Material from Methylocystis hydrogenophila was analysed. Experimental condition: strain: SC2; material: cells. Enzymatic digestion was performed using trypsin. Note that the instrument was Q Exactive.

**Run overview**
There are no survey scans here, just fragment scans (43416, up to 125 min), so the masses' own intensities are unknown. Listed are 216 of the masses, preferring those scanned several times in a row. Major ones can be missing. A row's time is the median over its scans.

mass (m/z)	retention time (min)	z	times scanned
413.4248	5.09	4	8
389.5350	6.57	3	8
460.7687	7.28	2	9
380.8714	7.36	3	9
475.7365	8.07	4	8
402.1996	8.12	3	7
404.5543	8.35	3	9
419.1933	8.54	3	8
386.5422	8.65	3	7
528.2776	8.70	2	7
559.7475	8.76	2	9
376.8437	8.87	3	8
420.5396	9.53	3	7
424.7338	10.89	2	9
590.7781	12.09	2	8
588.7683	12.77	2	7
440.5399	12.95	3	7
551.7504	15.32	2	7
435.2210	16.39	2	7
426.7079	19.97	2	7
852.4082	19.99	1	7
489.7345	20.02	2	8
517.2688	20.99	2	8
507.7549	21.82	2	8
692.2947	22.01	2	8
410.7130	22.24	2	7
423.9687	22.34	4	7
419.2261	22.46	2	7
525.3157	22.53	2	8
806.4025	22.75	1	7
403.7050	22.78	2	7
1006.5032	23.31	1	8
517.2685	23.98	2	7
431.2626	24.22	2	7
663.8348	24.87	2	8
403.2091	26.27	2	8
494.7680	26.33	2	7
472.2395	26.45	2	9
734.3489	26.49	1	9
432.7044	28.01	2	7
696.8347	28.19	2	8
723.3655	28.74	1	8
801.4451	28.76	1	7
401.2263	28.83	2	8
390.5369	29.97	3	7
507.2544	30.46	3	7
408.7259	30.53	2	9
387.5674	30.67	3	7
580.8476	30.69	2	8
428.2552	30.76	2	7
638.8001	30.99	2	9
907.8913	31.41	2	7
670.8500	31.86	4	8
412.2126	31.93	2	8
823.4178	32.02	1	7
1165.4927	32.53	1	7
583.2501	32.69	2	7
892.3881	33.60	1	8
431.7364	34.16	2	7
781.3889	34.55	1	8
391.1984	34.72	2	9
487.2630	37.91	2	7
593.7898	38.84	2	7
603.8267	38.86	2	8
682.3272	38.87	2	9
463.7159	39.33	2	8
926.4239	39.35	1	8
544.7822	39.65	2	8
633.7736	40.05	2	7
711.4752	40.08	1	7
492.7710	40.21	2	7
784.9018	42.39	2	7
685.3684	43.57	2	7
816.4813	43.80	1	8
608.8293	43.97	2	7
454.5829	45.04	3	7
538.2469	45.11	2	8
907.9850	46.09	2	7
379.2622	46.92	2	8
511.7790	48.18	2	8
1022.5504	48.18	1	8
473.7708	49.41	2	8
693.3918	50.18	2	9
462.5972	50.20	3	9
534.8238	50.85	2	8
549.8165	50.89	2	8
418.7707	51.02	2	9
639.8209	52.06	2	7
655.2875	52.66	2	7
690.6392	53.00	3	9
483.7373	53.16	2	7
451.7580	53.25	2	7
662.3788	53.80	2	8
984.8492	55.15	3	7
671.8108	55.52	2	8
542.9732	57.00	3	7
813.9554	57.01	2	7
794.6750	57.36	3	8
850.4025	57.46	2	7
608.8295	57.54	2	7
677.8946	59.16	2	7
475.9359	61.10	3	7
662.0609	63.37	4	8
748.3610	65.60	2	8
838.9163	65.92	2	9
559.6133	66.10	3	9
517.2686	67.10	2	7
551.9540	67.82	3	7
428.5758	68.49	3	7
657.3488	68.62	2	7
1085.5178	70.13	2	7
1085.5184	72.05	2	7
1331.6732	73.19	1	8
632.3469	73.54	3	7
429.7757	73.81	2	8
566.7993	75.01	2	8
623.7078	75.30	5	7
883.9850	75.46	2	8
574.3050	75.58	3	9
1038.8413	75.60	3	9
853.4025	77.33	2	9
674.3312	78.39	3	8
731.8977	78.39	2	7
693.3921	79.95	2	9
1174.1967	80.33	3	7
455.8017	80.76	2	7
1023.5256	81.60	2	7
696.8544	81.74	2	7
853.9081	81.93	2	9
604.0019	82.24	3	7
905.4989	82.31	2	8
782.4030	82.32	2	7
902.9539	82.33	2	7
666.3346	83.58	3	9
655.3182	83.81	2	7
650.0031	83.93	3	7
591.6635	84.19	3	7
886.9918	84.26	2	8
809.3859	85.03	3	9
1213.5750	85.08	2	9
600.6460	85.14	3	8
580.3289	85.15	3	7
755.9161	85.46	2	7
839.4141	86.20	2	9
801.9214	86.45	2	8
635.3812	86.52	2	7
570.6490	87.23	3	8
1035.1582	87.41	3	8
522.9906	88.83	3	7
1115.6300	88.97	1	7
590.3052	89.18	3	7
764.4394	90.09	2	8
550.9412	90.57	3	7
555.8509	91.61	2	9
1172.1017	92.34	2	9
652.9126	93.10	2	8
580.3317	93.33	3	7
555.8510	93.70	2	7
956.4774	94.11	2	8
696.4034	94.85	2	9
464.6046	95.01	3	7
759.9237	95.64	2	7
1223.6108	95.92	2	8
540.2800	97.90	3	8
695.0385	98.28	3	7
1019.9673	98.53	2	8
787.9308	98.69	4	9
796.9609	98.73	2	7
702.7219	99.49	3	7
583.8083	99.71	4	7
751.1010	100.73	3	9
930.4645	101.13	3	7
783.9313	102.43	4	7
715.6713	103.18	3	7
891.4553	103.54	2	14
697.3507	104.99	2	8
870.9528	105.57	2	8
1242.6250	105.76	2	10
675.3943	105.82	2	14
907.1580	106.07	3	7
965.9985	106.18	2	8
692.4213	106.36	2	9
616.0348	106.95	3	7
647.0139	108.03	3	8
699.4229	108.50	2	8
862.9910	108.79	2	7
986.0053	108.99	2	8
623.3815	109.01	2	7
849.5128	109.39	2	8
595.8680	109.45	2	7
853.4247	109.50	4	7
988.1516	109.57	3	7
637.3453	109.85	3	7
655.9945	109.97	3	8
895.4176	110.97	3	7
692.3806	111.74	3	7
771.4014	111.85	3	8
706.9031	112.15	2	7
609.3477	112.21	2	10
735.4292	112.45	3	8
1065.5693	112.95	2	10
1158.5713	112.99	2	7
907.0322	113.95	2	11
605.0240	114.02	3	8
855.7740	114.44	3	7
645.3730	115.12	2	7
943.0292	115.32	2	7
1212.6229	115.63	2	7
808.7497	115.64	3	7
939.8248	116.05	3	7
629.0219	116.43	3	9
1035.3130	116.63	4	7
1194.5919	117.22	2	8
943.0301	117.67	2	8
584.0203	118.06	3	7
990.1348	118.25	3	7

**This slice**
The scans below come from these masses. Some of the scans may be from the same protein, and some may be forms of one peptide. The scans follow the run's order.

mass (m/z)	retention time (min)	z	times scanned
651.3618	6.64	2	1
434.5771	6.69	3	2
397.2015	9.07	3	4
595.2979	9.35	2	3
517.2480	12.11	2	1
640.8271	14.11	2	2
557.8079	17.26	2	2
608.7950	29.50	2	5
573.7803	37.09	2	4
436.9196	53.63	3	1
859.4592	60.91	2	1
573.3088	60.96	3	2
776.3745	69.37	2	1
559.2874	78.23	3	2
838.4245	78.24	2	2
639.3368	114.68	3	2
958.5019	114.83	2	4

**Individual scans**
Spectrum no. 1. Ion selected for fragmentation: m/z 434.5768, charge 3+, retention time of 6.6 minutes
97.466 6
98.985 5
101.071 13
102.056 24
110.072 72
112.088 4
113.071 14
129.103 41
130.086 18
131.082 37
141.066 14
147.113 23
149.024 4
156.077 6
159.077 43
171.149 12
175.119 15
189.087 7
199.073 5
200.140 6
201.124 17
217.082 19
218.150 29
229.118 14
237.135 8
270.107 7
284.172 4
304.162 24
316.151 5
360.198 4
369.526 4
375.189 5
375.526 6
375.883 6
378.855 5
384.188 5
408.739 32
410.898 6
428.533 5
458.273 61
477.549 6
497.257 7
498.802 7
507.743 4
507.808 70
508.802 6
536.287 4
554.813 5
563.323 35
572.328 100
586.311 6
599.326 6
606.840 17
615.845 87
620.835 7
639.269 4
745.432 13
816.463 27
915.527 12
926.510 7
Assignments: y1 = 147.113, y2 = 218.150, y6 = 745.432, y7 = 816.463, y7 2+ = 408.739, y8 2+ = 458.273, y9 2+ = 507.808, y10 2+ = 572.328, y11 2+ = 615.845, y11 3+ = 410.898, b2 = 159.077, y1-H2O = 129.103, y1-NH3 = 130.086, y2-H2O = 200.140, y2-NH3 = 201.124, y5-H2O = 599.326, y9-H2O 2+ = 498.802, y10-H2O 2+ = 563.323, y11-H2O 2+ = 606.840, b2-H2O = 141.066, b3-H2O = 270.107, a2 = 131.082, internal-SE-CO = 189.087, internal-SE-H2O = 199.073, internal-SE = 217.082, internal-EV = 229.118, internal-SEV = 316.151, immonium E = 102.056, immonium R-NH3 = 112.088
Candidates:
1) ASEVVAKRNEAK [very strong]
Protein: 5,6,7,8-tetrahydromethanopterin hydro-lyase (fae, A0A3G8M6D2, Methylocystis rosea)

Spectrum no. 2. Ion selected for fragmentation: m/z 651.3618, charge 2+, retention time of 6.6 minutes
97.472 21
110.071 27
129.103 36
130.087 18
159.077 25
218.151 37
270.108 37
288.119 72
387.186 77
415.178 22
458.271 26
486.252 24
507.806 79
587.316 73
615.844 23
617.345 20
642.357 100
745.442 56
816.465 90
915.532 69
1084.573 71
The same neutral mass as scan 1, at another charge and at about the same time. Shared peaks include scan 1's b2, y2, y6, y7, y8 2+, y9 2+ and y11 2+.
Assignments: y2 = 218.151, y5 = 617.345, y6 = 745.442, y7 = 816.465, y8 = 915.532, y8 2+ = 458.271, y9 2+ = 507.806, y11 2+ = 615.844, b2 = 159.077, b3 = 288.119, b4 = 387.186, b5 = 486.252, b10 = 1084.573, y1-H2O = 129.103, y1-NH3 = 130.087, b3-H2O = 270.108, precursor-H2O 2+ = 642.357
Candidates:
1) ASEVVAKRNEAK [very strong]
Protein: 5,6,7,8-tetrahydromethanopterin hydro-lyase (fae, A0A3G8M6D2, Methylocystis rosea)

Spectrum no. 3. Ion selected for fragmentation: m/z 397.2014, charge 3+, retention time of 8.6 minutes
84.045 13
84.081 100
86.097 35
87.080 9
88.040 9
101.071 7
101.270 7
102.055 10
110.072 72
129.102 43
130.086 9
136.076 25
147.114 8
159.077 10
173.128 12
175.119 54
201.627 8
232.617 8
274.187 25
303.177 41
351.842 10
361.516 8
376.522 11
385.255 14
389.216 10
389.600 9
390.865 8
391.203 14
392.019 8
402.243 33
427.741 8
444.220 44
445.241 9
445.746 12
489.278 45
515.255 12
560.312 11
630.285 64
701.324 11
Assignments: y1 = 175.119, y2 = 303.177, y3 = 402.243, y3 2+ = 201.627, y4 = 489.278, y5 = 560.312, b4 = 444.220, b5 = 515.255, b6 = 630.285, b7 = 701.324, precursor-H2O 3+ = 391.203, immonium E-H2O = 84.045, immonium D = 88.040, immonium Q = 101.071, immonium E = 102.055
Candidates:
1) RASEADASVQR [very strong]
Protein: ABC transporter permease (F7D13_12925, A0ABX6EKK2, Methylocystis rosea)

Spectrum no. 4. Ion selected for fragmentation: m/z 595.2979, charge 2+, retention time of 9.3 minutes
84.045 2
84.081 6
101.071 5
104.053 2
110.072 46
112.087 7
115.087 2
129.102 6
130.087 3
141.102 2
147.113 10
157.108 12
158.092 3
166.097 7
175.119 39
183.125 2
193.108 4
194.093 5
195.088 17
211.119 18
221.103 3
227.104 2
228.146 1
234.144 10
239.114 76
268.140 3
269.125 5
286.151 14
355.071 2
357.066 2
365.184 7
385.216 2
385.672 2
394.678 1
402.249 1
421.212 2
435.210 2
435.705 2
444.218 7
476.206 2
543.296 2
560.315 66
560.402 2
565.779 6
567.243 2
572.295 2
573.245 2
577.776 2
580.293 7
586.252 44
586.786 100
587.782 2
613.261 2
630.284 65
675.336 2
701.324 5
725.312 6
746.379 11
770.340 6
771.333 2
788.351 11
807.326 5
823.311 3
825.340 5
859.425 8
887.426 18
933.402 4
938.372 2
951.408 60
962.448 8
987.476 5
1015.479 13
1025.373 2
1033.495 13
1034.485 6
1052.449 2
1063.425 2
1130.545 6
The same neutral mass as scan 3, in a different charge state. Recurring here: scan 3's b4, b6, b7, y1, y3 and y5.
Assignments: y1 = 175.119, y3 = 402.249, y5 = 560.315, y6 = 675.336, y7 = 746.379, y9 = 962.448, y10 = 1033.495, b2 = 228.146, b4 = 444.218, b6 = 630.284, b7 = 701.324, b8 = 788.351, b8 2+ = 394.678, b9 = 887.426, b10 = 1015.479, y1-H2O = 157.108, y1-NH3 = 158.092, y2-NH3 = 286.151, y3-NH3 = 385.216, y5-NH3 = 543.296, y7-NH3 2+ = 365.184, b2-NH3 = 211.119, b6-NH3 = 613.261, b8-H2O = 770.340, b8-NH3 = 771.333, b8-H2O 2+ = 385.672, b9-H2O 2+ = 435.210, b9-NH3 2+ = 435.705, a9 = 859.425, precursor-NH3 2+ = 586.786, immonium E-H2O = 84.045, immonium Q = 101.071, immonium R-NH3 = 112.087
Candidates:
1) RASEADASVQR [very strong]
Protein: ABC transporter permease (F7D13_12925, A0ABX6EKK2, Methylocystis rosea)

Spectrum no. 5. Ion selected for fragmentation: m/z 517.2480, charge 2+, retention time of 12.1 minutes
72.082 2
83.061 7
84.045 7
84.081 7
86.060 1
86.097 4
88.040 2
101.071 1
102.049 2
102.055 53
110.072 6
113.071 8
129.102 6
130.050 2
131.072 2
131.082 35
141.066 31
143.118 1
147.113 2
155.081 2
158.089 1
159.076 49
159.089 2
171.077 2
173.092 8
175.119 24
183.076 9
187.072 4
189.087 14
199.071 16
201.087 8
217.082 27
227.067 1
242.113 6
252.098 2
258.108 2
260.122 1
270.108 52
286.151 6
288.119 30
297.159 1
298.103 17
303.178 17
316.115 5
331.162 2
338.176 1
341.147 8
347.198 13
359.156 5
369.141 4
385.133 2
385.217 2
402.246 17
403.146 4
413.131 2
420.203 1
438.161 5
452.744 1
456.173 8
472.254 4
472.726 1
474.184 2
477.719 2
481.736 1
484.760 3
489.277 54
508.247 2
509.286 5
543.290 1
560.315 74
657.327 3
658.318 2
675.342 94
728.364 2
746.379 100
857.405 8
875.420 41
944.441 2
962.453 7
Relative to scan 4, this peptide measures about 156.10 Da lighter. Recurring here: that scan's y1, y3, y5, y6, y7 and y9. Moved by the same mass: scan 4's b4 to 288.119 (b3 here), b6 to 474.184 (b5 here).
Assignments: y1 = 175.119, y2 = 303.178, y3 = 402.246, y4 = 489.277, y5 = 560.315, y6 = 675.342, y6 2+ = 338.176, y7 = 746.379, y8 = 875.420, y9 = 962.453, b2 = 159.076, b3 = 288.119, b4 = 359.156, b5 = 474.184, y2-NH3 = 286.151, y3-NH3 = 385.217, y4-NH3 = 472.254, y5-NH3 = 543.290, y6-H2O = 657.327, y6-NH3 = 658.318, y7-H2O = 728.364, y8-H2O = 857.405, y9-H2O = 944.441, y9-H2O 2+ = 472.726, b2-H2O = 141.066, b3-H2O = 270.108, b4-H2O = 341.147, b5-H2O = 456.173, a2 = 131.082, a3 = 260.122, a4 = 331.162, precursor-H2O 2+ = 508.247, internal-EA-CO = 173.092, internal-EA-H2O = 183.076, internal-AD = 187.072, internal-SE-CO = 189.087, internal-SE-H2O = 199.071, internal-EA = 201.087, internal-SE = 217.082, internal-ADA = 258.108, internal-EAD-H2O = 298.103, internal-EAD = 316.115, internal-SEAD = 403.146, immonium V = 72.082, immonium E-H2O = 84.045, immonium D = 88.040, immonium Q = 101.071, immonium E = 102.055
Candidates:
1) ASEADASVQR [very strong]
Protein: ABC transporter permease (F7D13_12925, A0ABX6EKK2, Methylocystis rosea)

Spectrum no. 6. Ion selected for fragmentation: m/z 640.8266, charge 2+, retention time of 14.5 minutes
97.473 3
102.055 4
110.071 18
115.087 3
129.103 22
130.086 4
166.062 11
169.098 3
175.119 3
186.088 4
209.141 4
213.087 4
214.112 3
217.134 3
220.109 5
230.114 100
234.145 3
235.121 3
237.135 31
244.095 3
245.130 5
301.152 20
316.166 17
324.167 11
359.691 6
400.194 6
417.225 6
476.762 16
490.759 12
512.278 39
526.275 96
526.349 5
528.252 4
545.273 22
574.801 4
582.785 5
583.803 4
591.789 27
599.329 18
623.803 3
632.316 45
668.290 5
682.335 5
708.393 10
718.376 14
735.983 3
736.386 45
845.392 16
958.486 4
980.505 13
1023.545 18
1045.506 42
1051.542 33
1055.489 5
Assignments: y2 = 230.114, y3 = 301.152, y5 = 545.273, y6 = 682.335, b3 = 400.194, b5 = 599.329, b6 = 736.386, b7 2+ = 417.225, b8 = 980.505, b8 2+ = 490.759, b9 = 1051.542, b9 2+ = 526.275, b10 2+ = 574.801, y2-NH3 = 213.087, y5-NH3 = 528.252, b6-H2O = 718.376, b6-H2O 2+ = 359.691, a6 = 708.393, a9 = 1023.545, precursor-NH3 2+ = 632.316, internal-AP = 169.098, internal-PF-CO = 217.134, internal-HP = 235.121, internal-NE = 244.095, internal-PF = 245.130, internal-PFA = 316.166, immonium E = 102.055, immonium H = 110.071
Candidates:
1) RNEAKHPFAPN [very strong]
Protein: 5,6,7,8-tetrahydromethanopterin hydro-lyase (fae, A0A3G8M6D2, Methylocystis rosea)

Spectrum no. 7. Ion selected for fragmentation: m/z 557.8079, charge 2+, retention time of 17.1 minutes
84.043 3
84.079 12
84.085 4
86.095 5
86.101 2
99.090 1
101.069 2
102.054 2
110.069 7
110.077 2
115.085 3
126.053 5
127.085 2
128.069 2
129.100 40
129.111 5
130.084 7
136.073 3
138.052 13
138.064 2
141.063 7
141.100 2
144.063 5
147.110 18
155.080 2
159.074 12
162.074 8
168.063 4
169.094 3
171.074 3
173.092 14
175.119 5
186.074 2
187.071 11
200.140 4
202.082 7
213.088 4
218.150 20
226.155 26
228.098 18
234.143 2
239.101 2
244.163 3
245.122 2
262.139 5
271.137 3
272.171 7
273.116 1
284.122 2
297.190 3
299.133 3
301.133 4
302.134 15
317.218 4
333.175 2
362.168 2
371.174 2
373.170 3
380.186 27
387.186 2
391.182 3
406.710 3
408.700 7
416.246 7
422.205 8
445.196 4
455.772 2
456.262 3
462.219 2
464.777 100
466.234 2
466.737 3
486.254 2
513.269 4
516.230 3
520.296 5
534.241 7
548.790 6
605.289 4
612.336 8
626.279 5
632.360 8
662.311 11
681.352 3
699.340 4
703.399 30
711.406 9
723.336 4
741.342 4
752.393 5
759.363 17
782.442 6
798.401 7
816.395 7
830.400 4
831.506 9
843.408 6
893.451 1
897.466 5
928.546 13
Assignments: y1 = 147.110, y2 = 218.150, y3 = 317.218, y6 = 632.360, y7 = 703.399, y8 2+ = 416.246, y9 = 928.546, y9 2+ = 464.777, b2 = 187.071, b3 = 284.122, b7 = 699.340, b8 = 798.401, b9 = 897.466, y1-NH3 = 130.084, y2-H2O = 200.140, y9-H2O 2+ = 455.772, y9-NH3 2+ = 456.262, y10-H2O 2+ = 520.296, b5-NH3 = 466.234, a2 = 159.074, internal-PKA = 297.190, internal-ASEV = 387.186, internal-PKASE = 513.269, internal-PKASEV = 612.336, immonium E-H2O = 84.043, immonium K-NH3 = 84.079, immonium E = 102.054
Candidates:
1) GEPKASEVVAK [very strong]
Protein: 5,6,7,8-tetrahydromethanopterin hydro-lyase (fae, A0A3G8M6D2, Methylocystis rosea)

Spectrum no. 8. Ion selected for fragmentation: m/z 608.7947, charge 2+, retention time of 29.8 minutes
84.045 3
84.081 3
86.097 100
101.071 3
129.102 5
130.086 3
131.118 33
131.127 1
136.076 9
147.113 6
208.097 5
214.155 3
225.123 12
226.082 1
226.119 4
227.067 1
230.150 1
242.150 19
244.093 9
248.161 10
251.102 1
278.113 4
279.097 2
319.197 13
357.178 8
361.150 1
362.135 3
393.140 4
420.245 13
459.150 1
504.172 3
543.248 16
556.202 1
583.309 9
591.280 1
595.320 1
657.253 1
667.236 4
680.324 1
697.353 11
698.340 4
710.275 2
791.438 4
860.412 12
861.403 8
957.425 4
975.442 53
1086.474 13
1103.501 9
Assignments: y1 = 147.113, y2 = 248.161, y3 = 319.197, y4 = 420.245, y5 = 583.309, y6 = 697.353, y7 = 860.412, y8 = 975.442, y9 = 1103.501, b2 = 242.150, b3 = 357.178, y1-H2O = 129.102, y1-NH3 = 130.086, y2-H2O = 230.150, y6-NH3 = 680.324, y8-H2O = 957.425, y9-NH3 = 1086.474, y9-H2O 2+ = 543.248, b2-NH3 = 225.123, a2 = 214.155, internal-QD = 244.093, internal-DY-CO = 251.102, internal-YN = 278.113, internal-DY = 279.097, internal-DYN = 393.140, internal-DYNY = 556.202, immonium Q-NH3 = 84.045, immonium K-NH3 = 84.081, immonium L/I = 86.097, immonium Q = 101.071, immonium Y = 136.076
Candidates:
1) IQDYNYTATK [very strong]
Protein: 5,6,7,8-tetrahydromethanopterin hydro-lyase (fae, A0A3G8M6D2, Methylocystis rosea)

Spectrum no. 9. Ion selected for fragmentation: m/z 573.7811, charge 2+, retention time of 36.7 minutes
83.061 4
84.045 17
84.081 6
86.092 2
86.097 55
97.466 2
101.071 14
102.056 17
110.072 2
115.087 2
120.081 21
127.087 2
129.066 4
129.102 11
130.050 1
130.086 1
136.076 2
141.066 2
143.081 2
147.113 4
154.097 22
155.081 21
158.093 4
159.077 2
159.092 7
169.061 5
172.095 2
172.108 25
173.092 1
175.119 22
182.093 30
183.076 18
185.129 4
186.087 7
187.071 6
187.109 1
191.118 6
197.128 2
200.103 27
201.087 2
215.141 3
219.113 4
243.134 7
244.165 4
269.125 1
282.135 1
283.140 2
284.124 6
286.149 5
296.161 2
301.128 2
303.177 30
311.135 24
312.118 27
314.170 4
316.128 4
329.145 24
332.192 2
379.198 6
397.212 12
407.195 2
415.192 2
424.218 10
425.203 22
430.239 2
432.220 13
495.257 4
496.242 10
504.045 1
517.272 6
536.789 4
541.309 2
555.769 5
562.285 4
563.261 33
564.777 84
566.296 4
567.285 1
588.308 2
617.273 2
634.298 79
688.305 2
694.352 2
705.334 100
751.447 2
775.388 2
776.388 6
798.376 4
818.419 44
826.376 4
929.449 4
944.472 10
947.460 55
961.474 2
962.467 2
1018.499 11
Assignments: y1 = 175.119, y2 = 303.177, y3 = 432.220, y4 = 563.261, y5 = 634.298, y6 = 705.334, y7 = 818.419, y8 = 947.460, y9 = 1018.499, b2 = 200.103, b3 = 329.145, y1-NH3 = 158.093, y2-NH3 = 286.149, y3-NH3 = 415.192, y5-NH3 = 617.273, y6-NH3 = 688.305, y8-H2O = 929.449, b2-H2O = 182.093, b2-NH3 = 183.076, b3-H2O = 311.135, b3-NH3 = 312.118, b4-H2O = 424.218, b4-NH3 = 425.203, b5-H2O = 495.257, b5-NH3 = 496.242, b6-H2O = 566.296, b8-H2O = 826.376, a1 = 101.071, a2 = 172.108, precursor-H2O 2+ = 564.777, internal-AA-CO = 115.087, internal-AA = 143.081, internal-AE-CO = 173.092, internal-LA = 185.129, internal-AE = 201.087, internal-EL-CO = 215.141, internal-EL = 243.134, internal-AEL-H2O = 296.161, internal-AEL = 314.170, immonium E-H2O = 84.045, immonium L/I = 86.097, immonium E = 102.056
Candidates:
1) QAELAAMEQR [very strong]
Protein: ABC transporter permease (F7D13_12925, A0ABX6EKK2, Methylocystis rosea)

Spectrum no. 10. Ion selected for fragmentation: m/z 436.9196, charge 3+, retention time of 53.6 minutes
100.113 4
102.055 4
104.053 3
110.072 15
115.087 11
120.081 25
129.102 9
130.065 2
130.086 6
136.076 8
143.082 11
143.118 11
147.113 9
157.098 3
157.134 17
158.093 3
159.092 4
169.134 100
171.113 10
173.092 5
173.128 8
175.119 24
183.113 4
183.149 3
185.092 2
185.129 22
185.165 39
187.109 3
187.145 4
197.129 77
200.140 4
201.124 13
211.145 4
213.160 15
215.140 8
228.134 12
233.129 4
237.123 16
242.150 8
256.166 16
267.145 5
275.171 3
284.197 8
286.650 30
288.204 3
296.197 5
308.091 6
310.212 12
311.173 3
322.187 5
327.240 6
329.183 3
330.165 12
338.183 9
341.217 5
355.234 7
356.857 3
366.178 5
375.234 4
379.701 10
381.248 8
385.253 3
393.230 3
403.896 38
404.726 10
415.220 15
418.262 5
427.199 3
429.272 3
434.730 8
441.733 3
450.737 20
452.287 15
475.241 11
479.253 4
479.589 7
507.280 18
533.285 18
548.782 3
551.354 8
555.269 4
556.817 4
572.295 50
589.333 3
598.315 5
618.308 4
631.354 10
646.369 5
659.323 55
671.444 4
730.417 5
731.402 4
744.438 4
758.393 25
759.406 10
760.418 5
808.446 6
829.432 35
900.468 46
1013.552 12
Assignments: y1 = 175.119, y2 = 338.183, y3 = 475.241, y4 = 572.295, y4 2+ = 286.650, y5 = 659.323, y5 2+ = 330.165, y6 = 758.393, y6 2+ = 379.701, y7 = 829.432, y7 2+ = 415.220, y8 = 900.468, y8 2+ = 450.737, y9 = 1013.552, y9 2+ = 507.280, y10 2+ = 556.817, y11 3+ = 403.896, b2 = 197.129, b3 = 296.197, b6 = 551.354, y1-NH3 = 158.093, y4-NH3 = 555.269, y8-H2O 2+ = 441.733, a2 = 169.134, internal-AA-CO = 115.087, internal-AA = 143.082, internal-AV-CO = 143.118, internal-SP-CO = 157.098, internal-IA-CO = 157.134, internal-AV = 171.113, internal-SP = 185.092, internal-IA = 185.129, internal-VI-CO = 185.165, internal-VS = 187.109, internal-VI = 213.160, internal-AAV = 242.150, internal-IAA = 256.166, internal-VIA = 284.197, internal-PVI = 310.212, internal-AAVS = 329.183, internal-VIAA = 355.234, internal-PVIA = 381.248, internal-PVIAA = 452.287, immonium H = 110.072, immonium Y = 136.076
Candidates:
1) VPVIAAVSPHYR [very strong]
Protein: DUF2478 domain-containing protein (F7D13_00755, A0ABX6EFN2, Methylocystis rosea)

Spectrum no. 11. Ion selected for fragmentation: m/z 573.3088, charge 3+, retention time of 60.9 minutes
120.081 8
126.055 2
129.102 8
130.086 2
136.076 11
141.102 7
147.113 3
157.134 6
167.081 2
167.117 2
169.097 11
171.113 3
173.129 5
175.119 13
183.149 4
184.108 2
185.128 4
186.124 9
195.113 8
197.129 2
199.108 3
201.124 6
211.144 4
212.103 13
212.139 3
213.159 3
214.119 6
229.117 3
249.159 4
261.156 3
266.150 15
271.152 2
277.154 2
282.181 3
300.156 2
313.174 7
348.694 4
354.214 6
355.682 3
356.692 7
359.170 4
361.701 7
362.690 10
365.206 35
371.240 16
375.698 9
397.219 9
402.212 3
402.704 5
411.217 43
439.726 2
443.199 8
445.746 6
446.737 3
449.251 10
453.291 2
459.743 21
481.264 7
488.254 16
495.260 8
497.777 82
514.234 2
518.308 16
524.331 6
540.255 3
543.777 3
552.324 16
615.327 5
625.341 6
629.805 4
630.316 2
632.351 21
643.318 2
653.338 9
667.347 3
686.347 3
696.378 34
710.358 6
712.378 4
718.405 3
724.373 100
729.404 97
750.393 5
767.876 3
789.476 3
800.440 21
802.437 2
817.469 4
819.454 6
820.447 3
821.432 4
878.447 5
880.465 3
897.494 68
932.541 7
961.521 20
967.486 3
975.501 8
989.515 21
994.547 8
Assignments: y1 = 175.119, y3 = 371.240, y3 2+ = 186.124, y4 = 518.308, y5 = 632.351, y6 = 729.404, y6 2+ = 365.206, y7 = 800.440, y8 = 897.494, y8 2+ = 449.251, y9 = 994.547, y9 2+ = 497.777, b4 = 443.199, b5 = 540.255, b6 = 653.338, b7 = 724.373, b7 2+ = 362.690, b8 = 821.432, b8 2+ = 411.217, b9 2+ = 459.743, b10 = 989.515, b10 2+ = 495.260, y3-NH3 = 354.214, y5-NH3 = 615.327, y6-NH3 = 712.378, y6-NH3 2+ = 356.692, y8-NH3 = 880.465, b8-H2O 2+ = 402.212, b8-NH3 2+ = 402.704, a6 = 625.341, a7 = 696.378, a10 = 961.521, internal-AP-CO = 141.102, internal-LA-CO = 157.134, internal-PP-CO = 167.117, internal-AP = 169.097, internal-PL-CO = 183.149, internal-PN-CO = 184.108, internal-LA = 185.128, internal-PP = 195.113, internal-PV = 197.129, internal-PL = 211.144, internal-PN = 212.103, internal-APP = 266.150, internal-NR = 271.152, internal-PLA = 282.181, internal-PNF = 359.170, immonium F = 120.081
Candidates:
1) GDNRPLAPPAPNFPVR [very strong]
Protein: ABC transporter permease (F7D13_12925, A0ABX6EKK2, Methylocystis rosea)

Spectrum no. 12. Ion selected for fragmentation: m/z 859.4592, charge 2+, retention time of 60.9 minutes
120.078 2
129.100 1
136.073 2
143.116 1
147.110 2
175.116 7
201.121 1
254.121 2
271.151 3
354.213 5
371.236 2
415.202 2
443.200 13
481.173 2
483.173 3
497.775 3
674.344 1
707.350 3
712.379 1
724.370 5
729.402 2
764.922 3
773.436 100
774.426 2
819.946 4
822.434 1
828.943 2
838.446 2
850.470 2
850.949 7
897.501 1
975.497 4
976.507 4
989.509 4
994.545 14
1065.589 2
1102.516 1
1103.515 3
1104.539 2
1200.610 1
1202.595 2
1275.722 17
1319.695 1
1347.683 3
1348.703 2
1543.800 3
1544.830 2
Same neutral mass as scan 11, at another charge and at about the same time. Shared peaks include that scan's b7, b10, y1, y3, y6, y8, y9 and y9 2+.
Assignments: y1 = 175.116, y3 = 371.236, y6 = 729.402, y8 = 897.501, y9 = 994.545, y9 2+ = 497.775, y10 = 1065.589, y12 = 1275.722, y14 2+ = 773.436, b4 = 443.200, b7 = 724.370, b10 = 989.509, b12 = 1200.610, b13 = 1347.683, b13 2+ = 674.344, b15 = 1543.800, y3-NH3 = 354.213, y6-NH3 = 712.379, y14-NH3 2+ = 764.922, y15-NH3 2+ = 822.434, b7-NH3 = 707.350, a4 = 415.202, precursor-NH3 2+ = 850.949, internal-NR = 271.151, immonium F = 120.078
Candidates:
1) GDNRPLAPPAPNFPVR [very strong]
Protein: ABC transporter permease (F7D13_12925, A0ABX6EKK2, Methylocystis rosea)

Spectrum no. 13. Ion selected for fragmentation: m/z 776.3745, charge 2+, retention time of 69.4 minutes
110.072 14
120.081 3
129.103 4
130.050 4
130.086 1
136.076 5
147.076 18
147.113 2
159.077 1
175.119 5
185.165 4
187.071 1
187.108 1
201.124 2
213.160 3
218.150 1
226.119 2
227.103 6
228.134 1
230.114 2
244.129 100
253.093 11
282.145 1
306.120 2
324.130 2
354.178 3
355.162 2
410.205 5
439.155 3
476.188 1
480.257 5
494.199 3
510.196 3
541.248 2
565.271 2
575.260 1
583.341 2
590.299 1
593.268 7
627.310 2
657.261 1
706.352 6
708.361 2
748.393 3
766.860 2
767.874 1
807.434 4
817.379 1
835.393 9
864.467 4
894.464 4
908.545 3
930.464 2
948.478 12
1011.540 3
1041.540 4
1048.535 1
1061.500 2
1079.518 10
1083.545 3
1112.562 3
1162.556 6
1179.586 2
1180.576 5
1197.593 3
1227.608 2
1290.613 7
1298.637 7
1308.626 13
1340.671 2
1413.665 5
Assignments: y1 = 147.076, y2 = 244.129, b5 = 494.199, b6 = 593.268, b7 = 706.352, b8 = 835.393, b9 = 948.478, b10 = 1079.518, b11 = 1180.576, b12 = 1308.626, y1-NH3 = 130.050, y2-H2O = 226.119, y2-NH3 = 227.103, y3-H2O = 354.178, y3-NH3 = 355.162, b5-H2O = 476.188, b6-H2O = 575.260, b8-H2O = 817.379, b9-H2O = 930.464, b10-H2O = 1061.500, b11-H2O = 1162.556, b12-H2O = 1290.613, a6 = 565.271, internal-VL-CO = 185.165, internal-VL = 213.160, internal-TQ = 230.114, immonium H = 110.072
Candidates:
1) SPDGHVLELMTQPQ [very strong]
Protein: VOC family protein (EHO51_06850, A0A3G8M5N0, Methylocystis rosea)

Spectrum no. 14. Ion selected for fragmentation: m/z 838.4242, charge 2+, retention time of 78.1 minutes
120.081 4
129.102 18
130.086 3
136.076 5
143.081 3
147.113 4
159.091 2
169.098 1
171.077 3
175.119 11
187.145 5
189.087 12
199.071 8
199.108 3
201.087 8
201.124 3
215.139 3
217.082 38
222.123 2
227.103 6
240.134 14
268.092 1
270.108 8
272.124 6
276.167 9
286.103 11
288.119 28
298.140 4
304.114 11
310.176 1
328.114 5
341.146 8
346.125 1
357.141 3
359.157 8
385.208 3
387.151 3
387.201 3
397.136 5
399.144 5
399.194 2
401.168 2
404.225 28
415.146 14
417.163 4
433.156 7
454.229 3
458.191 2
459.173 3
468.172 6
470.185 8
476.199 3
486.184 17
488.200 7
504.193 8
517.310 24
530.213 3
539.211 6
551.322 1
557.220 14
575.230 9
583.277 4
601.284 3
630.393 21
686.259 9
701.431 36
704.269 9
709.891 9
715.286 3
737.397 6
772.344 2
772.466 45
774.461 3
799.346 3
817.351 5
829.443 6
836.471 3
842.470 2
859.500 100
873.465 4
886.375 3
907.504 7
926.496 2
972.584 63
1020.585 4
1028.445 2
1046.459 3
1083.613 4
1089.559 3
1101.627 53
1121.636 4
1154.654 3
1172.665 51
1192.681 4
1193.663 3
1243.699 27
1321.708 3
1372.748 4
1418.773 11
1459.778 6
Assignments: y1 = 175.119, y2 = 276.167, y3 = 404.225, y4 = 517.310, y5 = 630.393, y6 = 701.431, y7 = 772.466, y8 = 859.500, y9 = 972.584, y10 = 1101.627, y10 2+ = 551.322, y11 = 1172.665, y12 = 1243.699, y13 = 1372.748, y14 = 1459.778, b2 = 217.082, b3 = 304.114, b4 = 433.156, b5 = 504.193, b6 = 575.230, b7 = 704.269, b8 = 817.351, b11 = 1046.459, y3-NH3 = 387.201, y8-NH3 = 842.470, y10-H2O = 1083.613, y11-H2O = 1154.654, b2-H2O = 199.071, b3-H2O = 286.103, b4-H2O = 415.146, b5-H2O = 486.184, b6-H2O = 557.220, b7-H2O = 686.259, b8-H2O = 799.346, b9-H2O = 886.375, b11-H2O = 1028.445, a2 = 189.087, a5 = 476.199, internal-AA = 143.081, internal-EA = 201.087, internal-LS = 201.124, internal-SEA-H2O = 270.108, internal-EAA = 272.124, internal-SEA = 288.119, internal-ESE-H2O = 328.114, internal-ESE = 346.125, internal-SEAA = 359.157, internal-AAEL = 385.208, internal-EAAE = 401.168, internal-ESEA = 417.163
Candidates:
1) SESEAAELSAALIQTR [very strong]
Protein: ABC transporter permease (F7D13_12925, A0ABX6EKK2, Methylocystis rosea)

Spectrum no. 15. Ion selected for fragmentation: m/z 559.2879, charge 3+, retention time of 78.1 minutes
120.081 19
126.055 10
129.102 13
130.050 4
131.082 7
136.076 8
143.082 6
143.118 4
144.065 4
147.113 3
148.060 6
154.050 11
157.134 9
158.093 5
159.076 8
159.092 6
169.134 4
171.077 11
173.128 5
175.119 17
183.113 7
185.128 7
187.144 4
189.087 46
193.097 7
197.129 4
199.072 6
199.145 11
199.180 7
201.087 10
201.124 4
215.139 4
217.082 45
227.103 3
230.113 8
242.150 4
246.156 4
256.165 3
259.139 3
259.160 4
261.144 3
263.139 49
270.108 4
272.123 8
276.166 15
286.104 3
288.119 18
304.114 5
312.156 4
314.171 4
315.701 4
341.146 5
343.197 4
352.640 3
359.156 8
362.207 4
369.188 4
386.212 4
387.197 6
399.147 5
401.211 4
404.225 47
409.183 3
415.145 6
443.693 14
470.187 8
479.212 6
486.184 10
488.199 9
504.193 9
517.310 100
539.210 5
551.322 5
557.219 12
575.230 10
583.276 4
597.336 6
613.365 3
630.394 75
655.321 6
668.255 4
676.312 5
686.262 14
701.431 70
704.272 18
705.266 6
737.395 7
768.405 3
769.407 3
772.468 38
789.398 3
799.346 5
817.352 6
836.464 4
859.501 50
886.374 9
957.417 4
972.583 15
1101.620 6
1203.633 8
Same neutral mass as scan 14, in a different charge state and at about the same time. Shared peaks include that scan's y4, y5, y6, y7, y8, y9, y10 and y10 2+.
Assignments: y1 = 175.119, y2 = 276.166, y3 = 404.225, y4 = 517.310, y4 2+ = 259.160, y5 = 630.394, y5 2+ = 315.701, y6 = 701.431, y7 = 772.468, y8 = 859.501, y9 = 972.583, y10 = 1101.620, y10 2+ = 551.322, b2 = 217.082, b3 = 304.114, b5 = 504.193, b6 = 575.230, b7 = 704.272, b8 = 817.352, y1-NH3 = 158.093, y2-NH3 = 259.139, y3-H2O = 386.212, y3-NH3 = 387.197, y5-NH3 = 613.365, b2-H2O = 199.072, b3-H2O = 286.104, b4-H2O = 415.145, b5-H2O = 486.184, b6-H2O = 557.219, b7-H2O = 686.262, b8-H2O = 799.346, b9-H2O = 886.374, b10-H2O = 957.417, a2 = 189.087, internal-SA-CO = 131.082, internal-AA = 143.082, internal-AL-CO = 157.134, internal-SA = 159.076, internal-LS-CO = 173.128, internal-LS-H2O = 183.113, internal-AL = 185.128, internal-EA = 201.087, internal-LS = 201.124, internal-QT = 230.113, internal-IQ = 242.150, internal-AAL = 256.165, internal-SEA-H2O = 270.108, internal-EAA = 272.123, internal-SEA = 288.119, internal-AEL = 314.171, internal-IQT = 343.197, internal-SEAA = 359.156
Candidates:
1) SESEAAELSAALIQTR [very strong]
Protein: ABC transporter permease (F7D13_12925, A0ABX6EKK2, Methylocystis rosea)

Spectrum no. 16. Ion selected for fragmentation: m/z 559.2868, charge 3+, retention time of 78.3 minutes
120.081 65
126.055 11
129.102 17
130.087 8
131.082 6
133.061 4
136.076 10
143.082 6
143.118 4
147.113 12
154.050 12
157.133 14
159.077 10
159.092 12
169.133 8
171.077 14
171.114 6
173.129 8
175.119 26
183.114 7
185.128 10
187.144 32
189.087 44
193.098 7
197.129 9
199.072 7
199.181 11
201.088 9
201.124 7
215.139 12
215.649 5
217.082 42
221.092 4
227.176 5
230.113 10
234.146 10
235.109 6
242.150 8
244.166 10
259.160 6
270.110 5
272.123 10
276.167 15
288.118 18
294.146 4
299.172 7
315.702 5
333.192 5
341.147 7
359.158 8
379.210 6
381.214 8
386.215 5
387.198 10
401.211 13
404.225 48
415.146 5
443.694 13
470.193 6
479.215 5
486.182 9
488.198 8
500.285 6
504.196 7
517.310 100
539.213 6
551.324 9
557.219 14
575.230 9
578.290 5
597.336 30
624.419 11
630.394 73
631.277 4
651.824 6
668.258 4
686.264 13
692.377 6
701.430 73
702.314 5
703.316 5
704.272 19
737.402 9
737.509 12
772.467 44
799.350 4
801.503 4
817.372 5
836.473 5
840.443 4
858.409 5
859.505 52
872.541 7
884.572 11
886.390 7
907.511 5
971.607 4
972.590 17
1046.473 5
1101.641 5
Same precursor as scan 15 and at about the same time. The peaks in common include scan 15's y5, y5 2+, y6, y7, y8, y9, y10 and y10 2+.
Assignments: y1 = 175.119, y2 = 276.167, y3 = 404.225, y4 = 517.310, y4 2+ = 259.160, y5 = 630.394, y5 2+ = 315.702, y6 = 701.430, y7 = 772.467, y8 = 859.505, y9 = 972.590, y10 = 1101.641, y10 2+ = 551.324, b2 = 217.082, b5 = 504.196, b6 = 575.230, b7 = 704.272, b8 = 817.372, b11 = 1046.473, y3-H2O = 386.215, y3-NH3 = 387.198, y4-NH3 = 500.285, b2-H2O = 199.072, b4-H2O = 415.146, b5-H2O = 486.182, b6-H2O = 557.219, b7-H2O = 686.264, b8-H2O = 799.350, b9-H2O = 886.390, a2 = 189.087, internal-SA-CO = 131.082, internal-AA = 143.082, internal-AL-CO = 157.133, internal-SA = 159.077, internal-LS-CO = 173.129, internal-LS-H2O = 183.114, internal-AL = 185.128, internal-LI-CO = 199.181, internal-EA = 201.088, internal-LS = 201.124, internal-LI = 227.176, internal-QT = 230.113, internal-IQ = 242.150, internal-SEA-H2O = 270.110, internal-EAA = 272.123, internal-SEA = 288.118, internal-SEAA = 359.158
Candidates:
1) SESEAAELSAALIQTR [very strong]
Protein: ABC transporter permease (F7D13_12925, A0ABX6EKK2, Methylocystis rosea)

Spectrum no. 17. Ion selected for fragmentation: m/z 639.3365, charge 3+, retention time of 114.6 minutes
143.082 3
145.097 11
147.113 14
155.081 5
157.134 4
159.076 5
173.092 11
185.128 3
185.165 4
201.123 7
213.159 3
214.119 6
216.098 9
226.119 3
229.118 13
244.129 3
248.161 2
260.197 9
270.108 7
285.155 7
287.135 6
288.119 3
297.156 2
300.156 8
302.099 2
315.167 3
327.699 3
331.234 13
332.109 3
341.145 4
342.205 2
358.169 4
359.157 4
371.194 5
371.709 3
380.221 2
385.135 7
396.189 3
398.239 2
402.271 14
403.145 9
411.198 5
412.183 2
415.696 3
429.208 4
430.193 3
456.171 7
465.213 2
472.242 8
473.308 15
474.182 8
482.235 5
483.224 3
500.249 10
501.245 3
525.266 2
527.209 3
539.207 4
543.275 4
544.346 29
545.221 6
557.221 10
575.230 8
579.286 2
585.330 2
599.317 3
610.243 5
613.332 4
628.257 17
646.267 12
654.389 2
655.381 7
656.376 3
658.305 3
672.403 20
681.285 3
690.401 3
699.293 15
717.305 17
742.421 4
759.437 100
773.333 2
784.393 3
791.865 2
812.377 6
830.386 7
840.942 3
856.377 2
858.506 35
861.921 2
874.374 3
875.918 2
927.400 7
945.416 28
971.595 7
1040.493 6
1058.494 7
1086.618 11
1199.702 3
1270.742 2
Assignments: y1 = 147.113, y2 = 260.197, y3 = 331.234, y4 = 402.271, y5 = 473.308, y6 = 544.346, y7 = 672.403, y8 = 759.437, y8 2+ = 380.221, y9 = 858.506, y10 = 971.595, y11 = 1086.618, y12 = 1199.702, y13 = 1270.742, b2 = 173.092, b3 = 288.119, b4 = 403.145, b5 = 474.182, b6 = 575.230, b7 = 646.267, b8 = 717.305, b9 = 830.386, b10 = 945.416, b11 = 1058.494, y7-NH3 = 655.381, y8-NH3 2+ = 371.709, b2-H2O = 155.081, b3-H2O = 270.108, b4-H2O = 385.135, b5-H2O = 456.171, b6-H2O = 557.221, b7-H2O = 628.257, b8-H2O = 699.293, b9-H2O = 812.377, b10-H2O = 927.400, b11-H2O = 1040.493, a2 = 145.097, internal-AA = 143.082, internal-AL-CO = 157.134, internal-AL = 185.128, internal-LV-CO = 185.165, internal-LD-CO = 201.123, internal-LV = 213.159, internal-AAA = 214.119, internal-SQ = 216.098, internal-ATA-H2O = 226.119, internal-LD = 229.118, internal-ATA = 244.129, internal-AAAA = 285.155, internal-SQA = 287.135, internal-VSQ-H2O = 297.156, internal-ALD = 300.156, internal-DDA = 302.099, internal-VSQ = 315.167, internal-TDD = 332.109, internal-LDL = 342.205, internal-SQAA = 358.169, internal-DATA = 359.157, internal-AALD = 371.194
Candidates:
1) ATDDATAALDLVSQAAAAIK [very strong]
Protein: ABC transporter permease (F7D13_12925, A0ABX6EKK2, Methylocystis rosea)

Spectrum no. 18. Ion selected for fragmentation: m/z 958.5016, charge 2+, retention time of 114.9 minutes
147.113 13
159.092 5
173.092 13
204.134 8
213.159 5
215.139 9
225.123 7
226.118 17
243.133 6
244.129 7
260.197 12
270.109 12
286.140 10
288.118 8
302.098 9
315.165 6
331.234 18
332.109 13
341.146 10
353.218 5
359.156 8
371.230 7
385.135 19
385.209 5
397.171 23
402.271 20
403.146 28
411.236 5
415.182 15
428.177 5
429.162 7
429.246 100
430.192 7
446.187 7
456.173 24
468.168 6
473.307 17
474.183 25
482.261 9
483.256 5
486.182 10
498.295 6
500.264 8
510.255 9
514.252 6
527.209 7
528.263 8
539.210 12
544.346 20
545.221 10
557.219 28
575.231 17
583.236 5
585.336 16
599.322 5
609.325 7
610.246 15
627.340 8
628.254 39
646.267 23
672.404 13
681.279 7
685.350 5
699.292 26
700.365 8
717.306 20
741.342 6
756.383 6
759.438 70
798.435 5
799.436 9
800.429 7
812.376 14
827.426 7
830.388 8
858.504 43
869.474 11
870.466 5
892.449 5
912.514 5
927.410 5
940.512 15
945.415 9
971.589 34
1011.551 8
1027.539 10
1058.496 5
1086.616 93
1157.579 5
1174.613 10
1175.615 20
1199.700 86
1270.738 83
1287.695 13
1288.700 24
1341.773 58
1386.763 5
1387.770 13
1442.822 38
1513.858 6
The same neutral mass as scan 17, at another charge and at about the same time. Recurring here: scan 17's y6, y7, y8, y9, y10, y11, y12 and y13.
Assignments: y1 = 147.113, y2 = 260.197, y3 = 331.234, y4 = 402.271, y5 = 473.307, y6 = 544.346, y7 = 672.404, y8 = 759.438, y9 = 858.504, y10 = 971.589, y11 = 1086.616, y12 = 1199.700, y13 = 1270.738, y14 = 1341.773, y15 = 1442.822, y16 = 1513.858, b2 = 173.092, b3 = 288.118, b4 = 403.146, b5 = 474.183, b6 = 575.231, b7 = 646.267, b8 = 717.306, b9 = 830.388, b10 = 945.415, b11 = 1058.496, b3-H2O = 270.109, b4-H2O = 385.135, b5-H2O = 456.173, b6-H2O = 557.219, b7-H2O = 628.254, b8-H2O = 699.292, b9-H2O = 812.376, b10-H2O = 927.410, a5 = 446.187, internal-LV = 213.159, internal-ATA-H2O = 226.118, internal-ATA = 244.129, internal-DDA = 302.098, internal-VSQ = 315.165, internal-TDD = 332.109, internal-DATA = 359.156
Candidates:
1) ATDDATAALDLVSQAAAAIK [very strong]
Protein: ABC transporter permease (F7D13_12925, A0ABX6EKK2, Methylocystis rosea)
Apparently also in the isolation window: ELGDIVLFDIVDGVPQGK (2+, m/z 957.51): y2 = 204.134, b2 = 243.133, b4 = 415.182, y4 = 429.246, b5 = 528.263, y6 = 585.336, y7 = 700.365, y8 = 799.436, y9 = 912.514, y10 = 1027.539, y11 = 1174.613, y12 = 1287.695, y13 = 1386.763

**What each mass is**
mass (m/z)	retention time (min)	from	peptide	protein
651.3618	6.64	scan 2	ASEVVAKRNEAK	fae
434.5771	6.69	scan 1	ASEVVAKRNEAK	fae
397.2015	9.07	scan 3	RASEADASVQR	ABC transporter permease (A0ABX6EKK2)
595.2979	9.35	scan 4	RASEADASVQR	ABC transporter permease (A0ABX6EKK2)
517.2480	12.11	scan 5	ASEADASVQR	ABC transporter permease (A0ABX6EKK2)
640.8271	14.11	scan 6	RNEAKHPFAPN	fae
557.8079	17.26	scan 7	GEPKASEVVAK	fae
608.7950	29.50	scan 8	IQDYNYTATK	fae
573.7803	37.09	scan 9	QAELAAMEQR	ABC transporter permease (A0ABX6EKK2)
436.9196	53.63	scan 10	VPVIAAVSPHYR	DUF2478 domain-containing protein (A0ABX6EFN2)
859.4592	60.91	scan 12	GDNRPLAPPAPNFPVR	ABC transporter permease (A0ABX6EKK2)
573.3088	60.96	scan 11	GDNRPLAPPAPNFPVR	ABC transporter permease (A0ABX6EKK2)
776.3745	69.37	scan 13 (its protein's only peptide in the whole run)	SPDGHVLELMTQPQ	VOC family protein (A0A3G8M5N0) (rests on one peptide)
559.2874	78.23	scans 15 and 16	SESEAAELSAALIQTR	ABC transporter permease (A0ABX6EKK2)
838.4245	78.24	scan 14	SESEAAELSAALIQTR	ABC transporter permease (A0ABX6EKK2)
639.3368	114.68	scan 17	ATDDATAALDLVSQAAAAIK	ABC transporter permease (A0ABX6EKK2)
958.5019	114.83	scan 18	ATDDATAALDLVSQAAAAIK	ABC transporter permease (A0ABX6EKK2)

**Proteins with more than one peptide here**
- Scans 1, 2, 6, 7 and 8: 4 peptides of 5,6,7,8-tetrahydromethanopterin hydro-lyase (fae, A0A3G8M6D2, Methylocystis rosea). These scans cover residues 130-139 and 148-169 of its 169 residues.
- Scans 3, 4, 5, 9, 11, 12, 14, 15, 16, 17 and 18: 6 peptides of ABC transporter permease (F7D13_12925, A0ABX6EKK2, Methylocystis rosea). These scans cover residues 17-32, 37-56, 97-112, 126-135 and 142-152 of its 173 residues.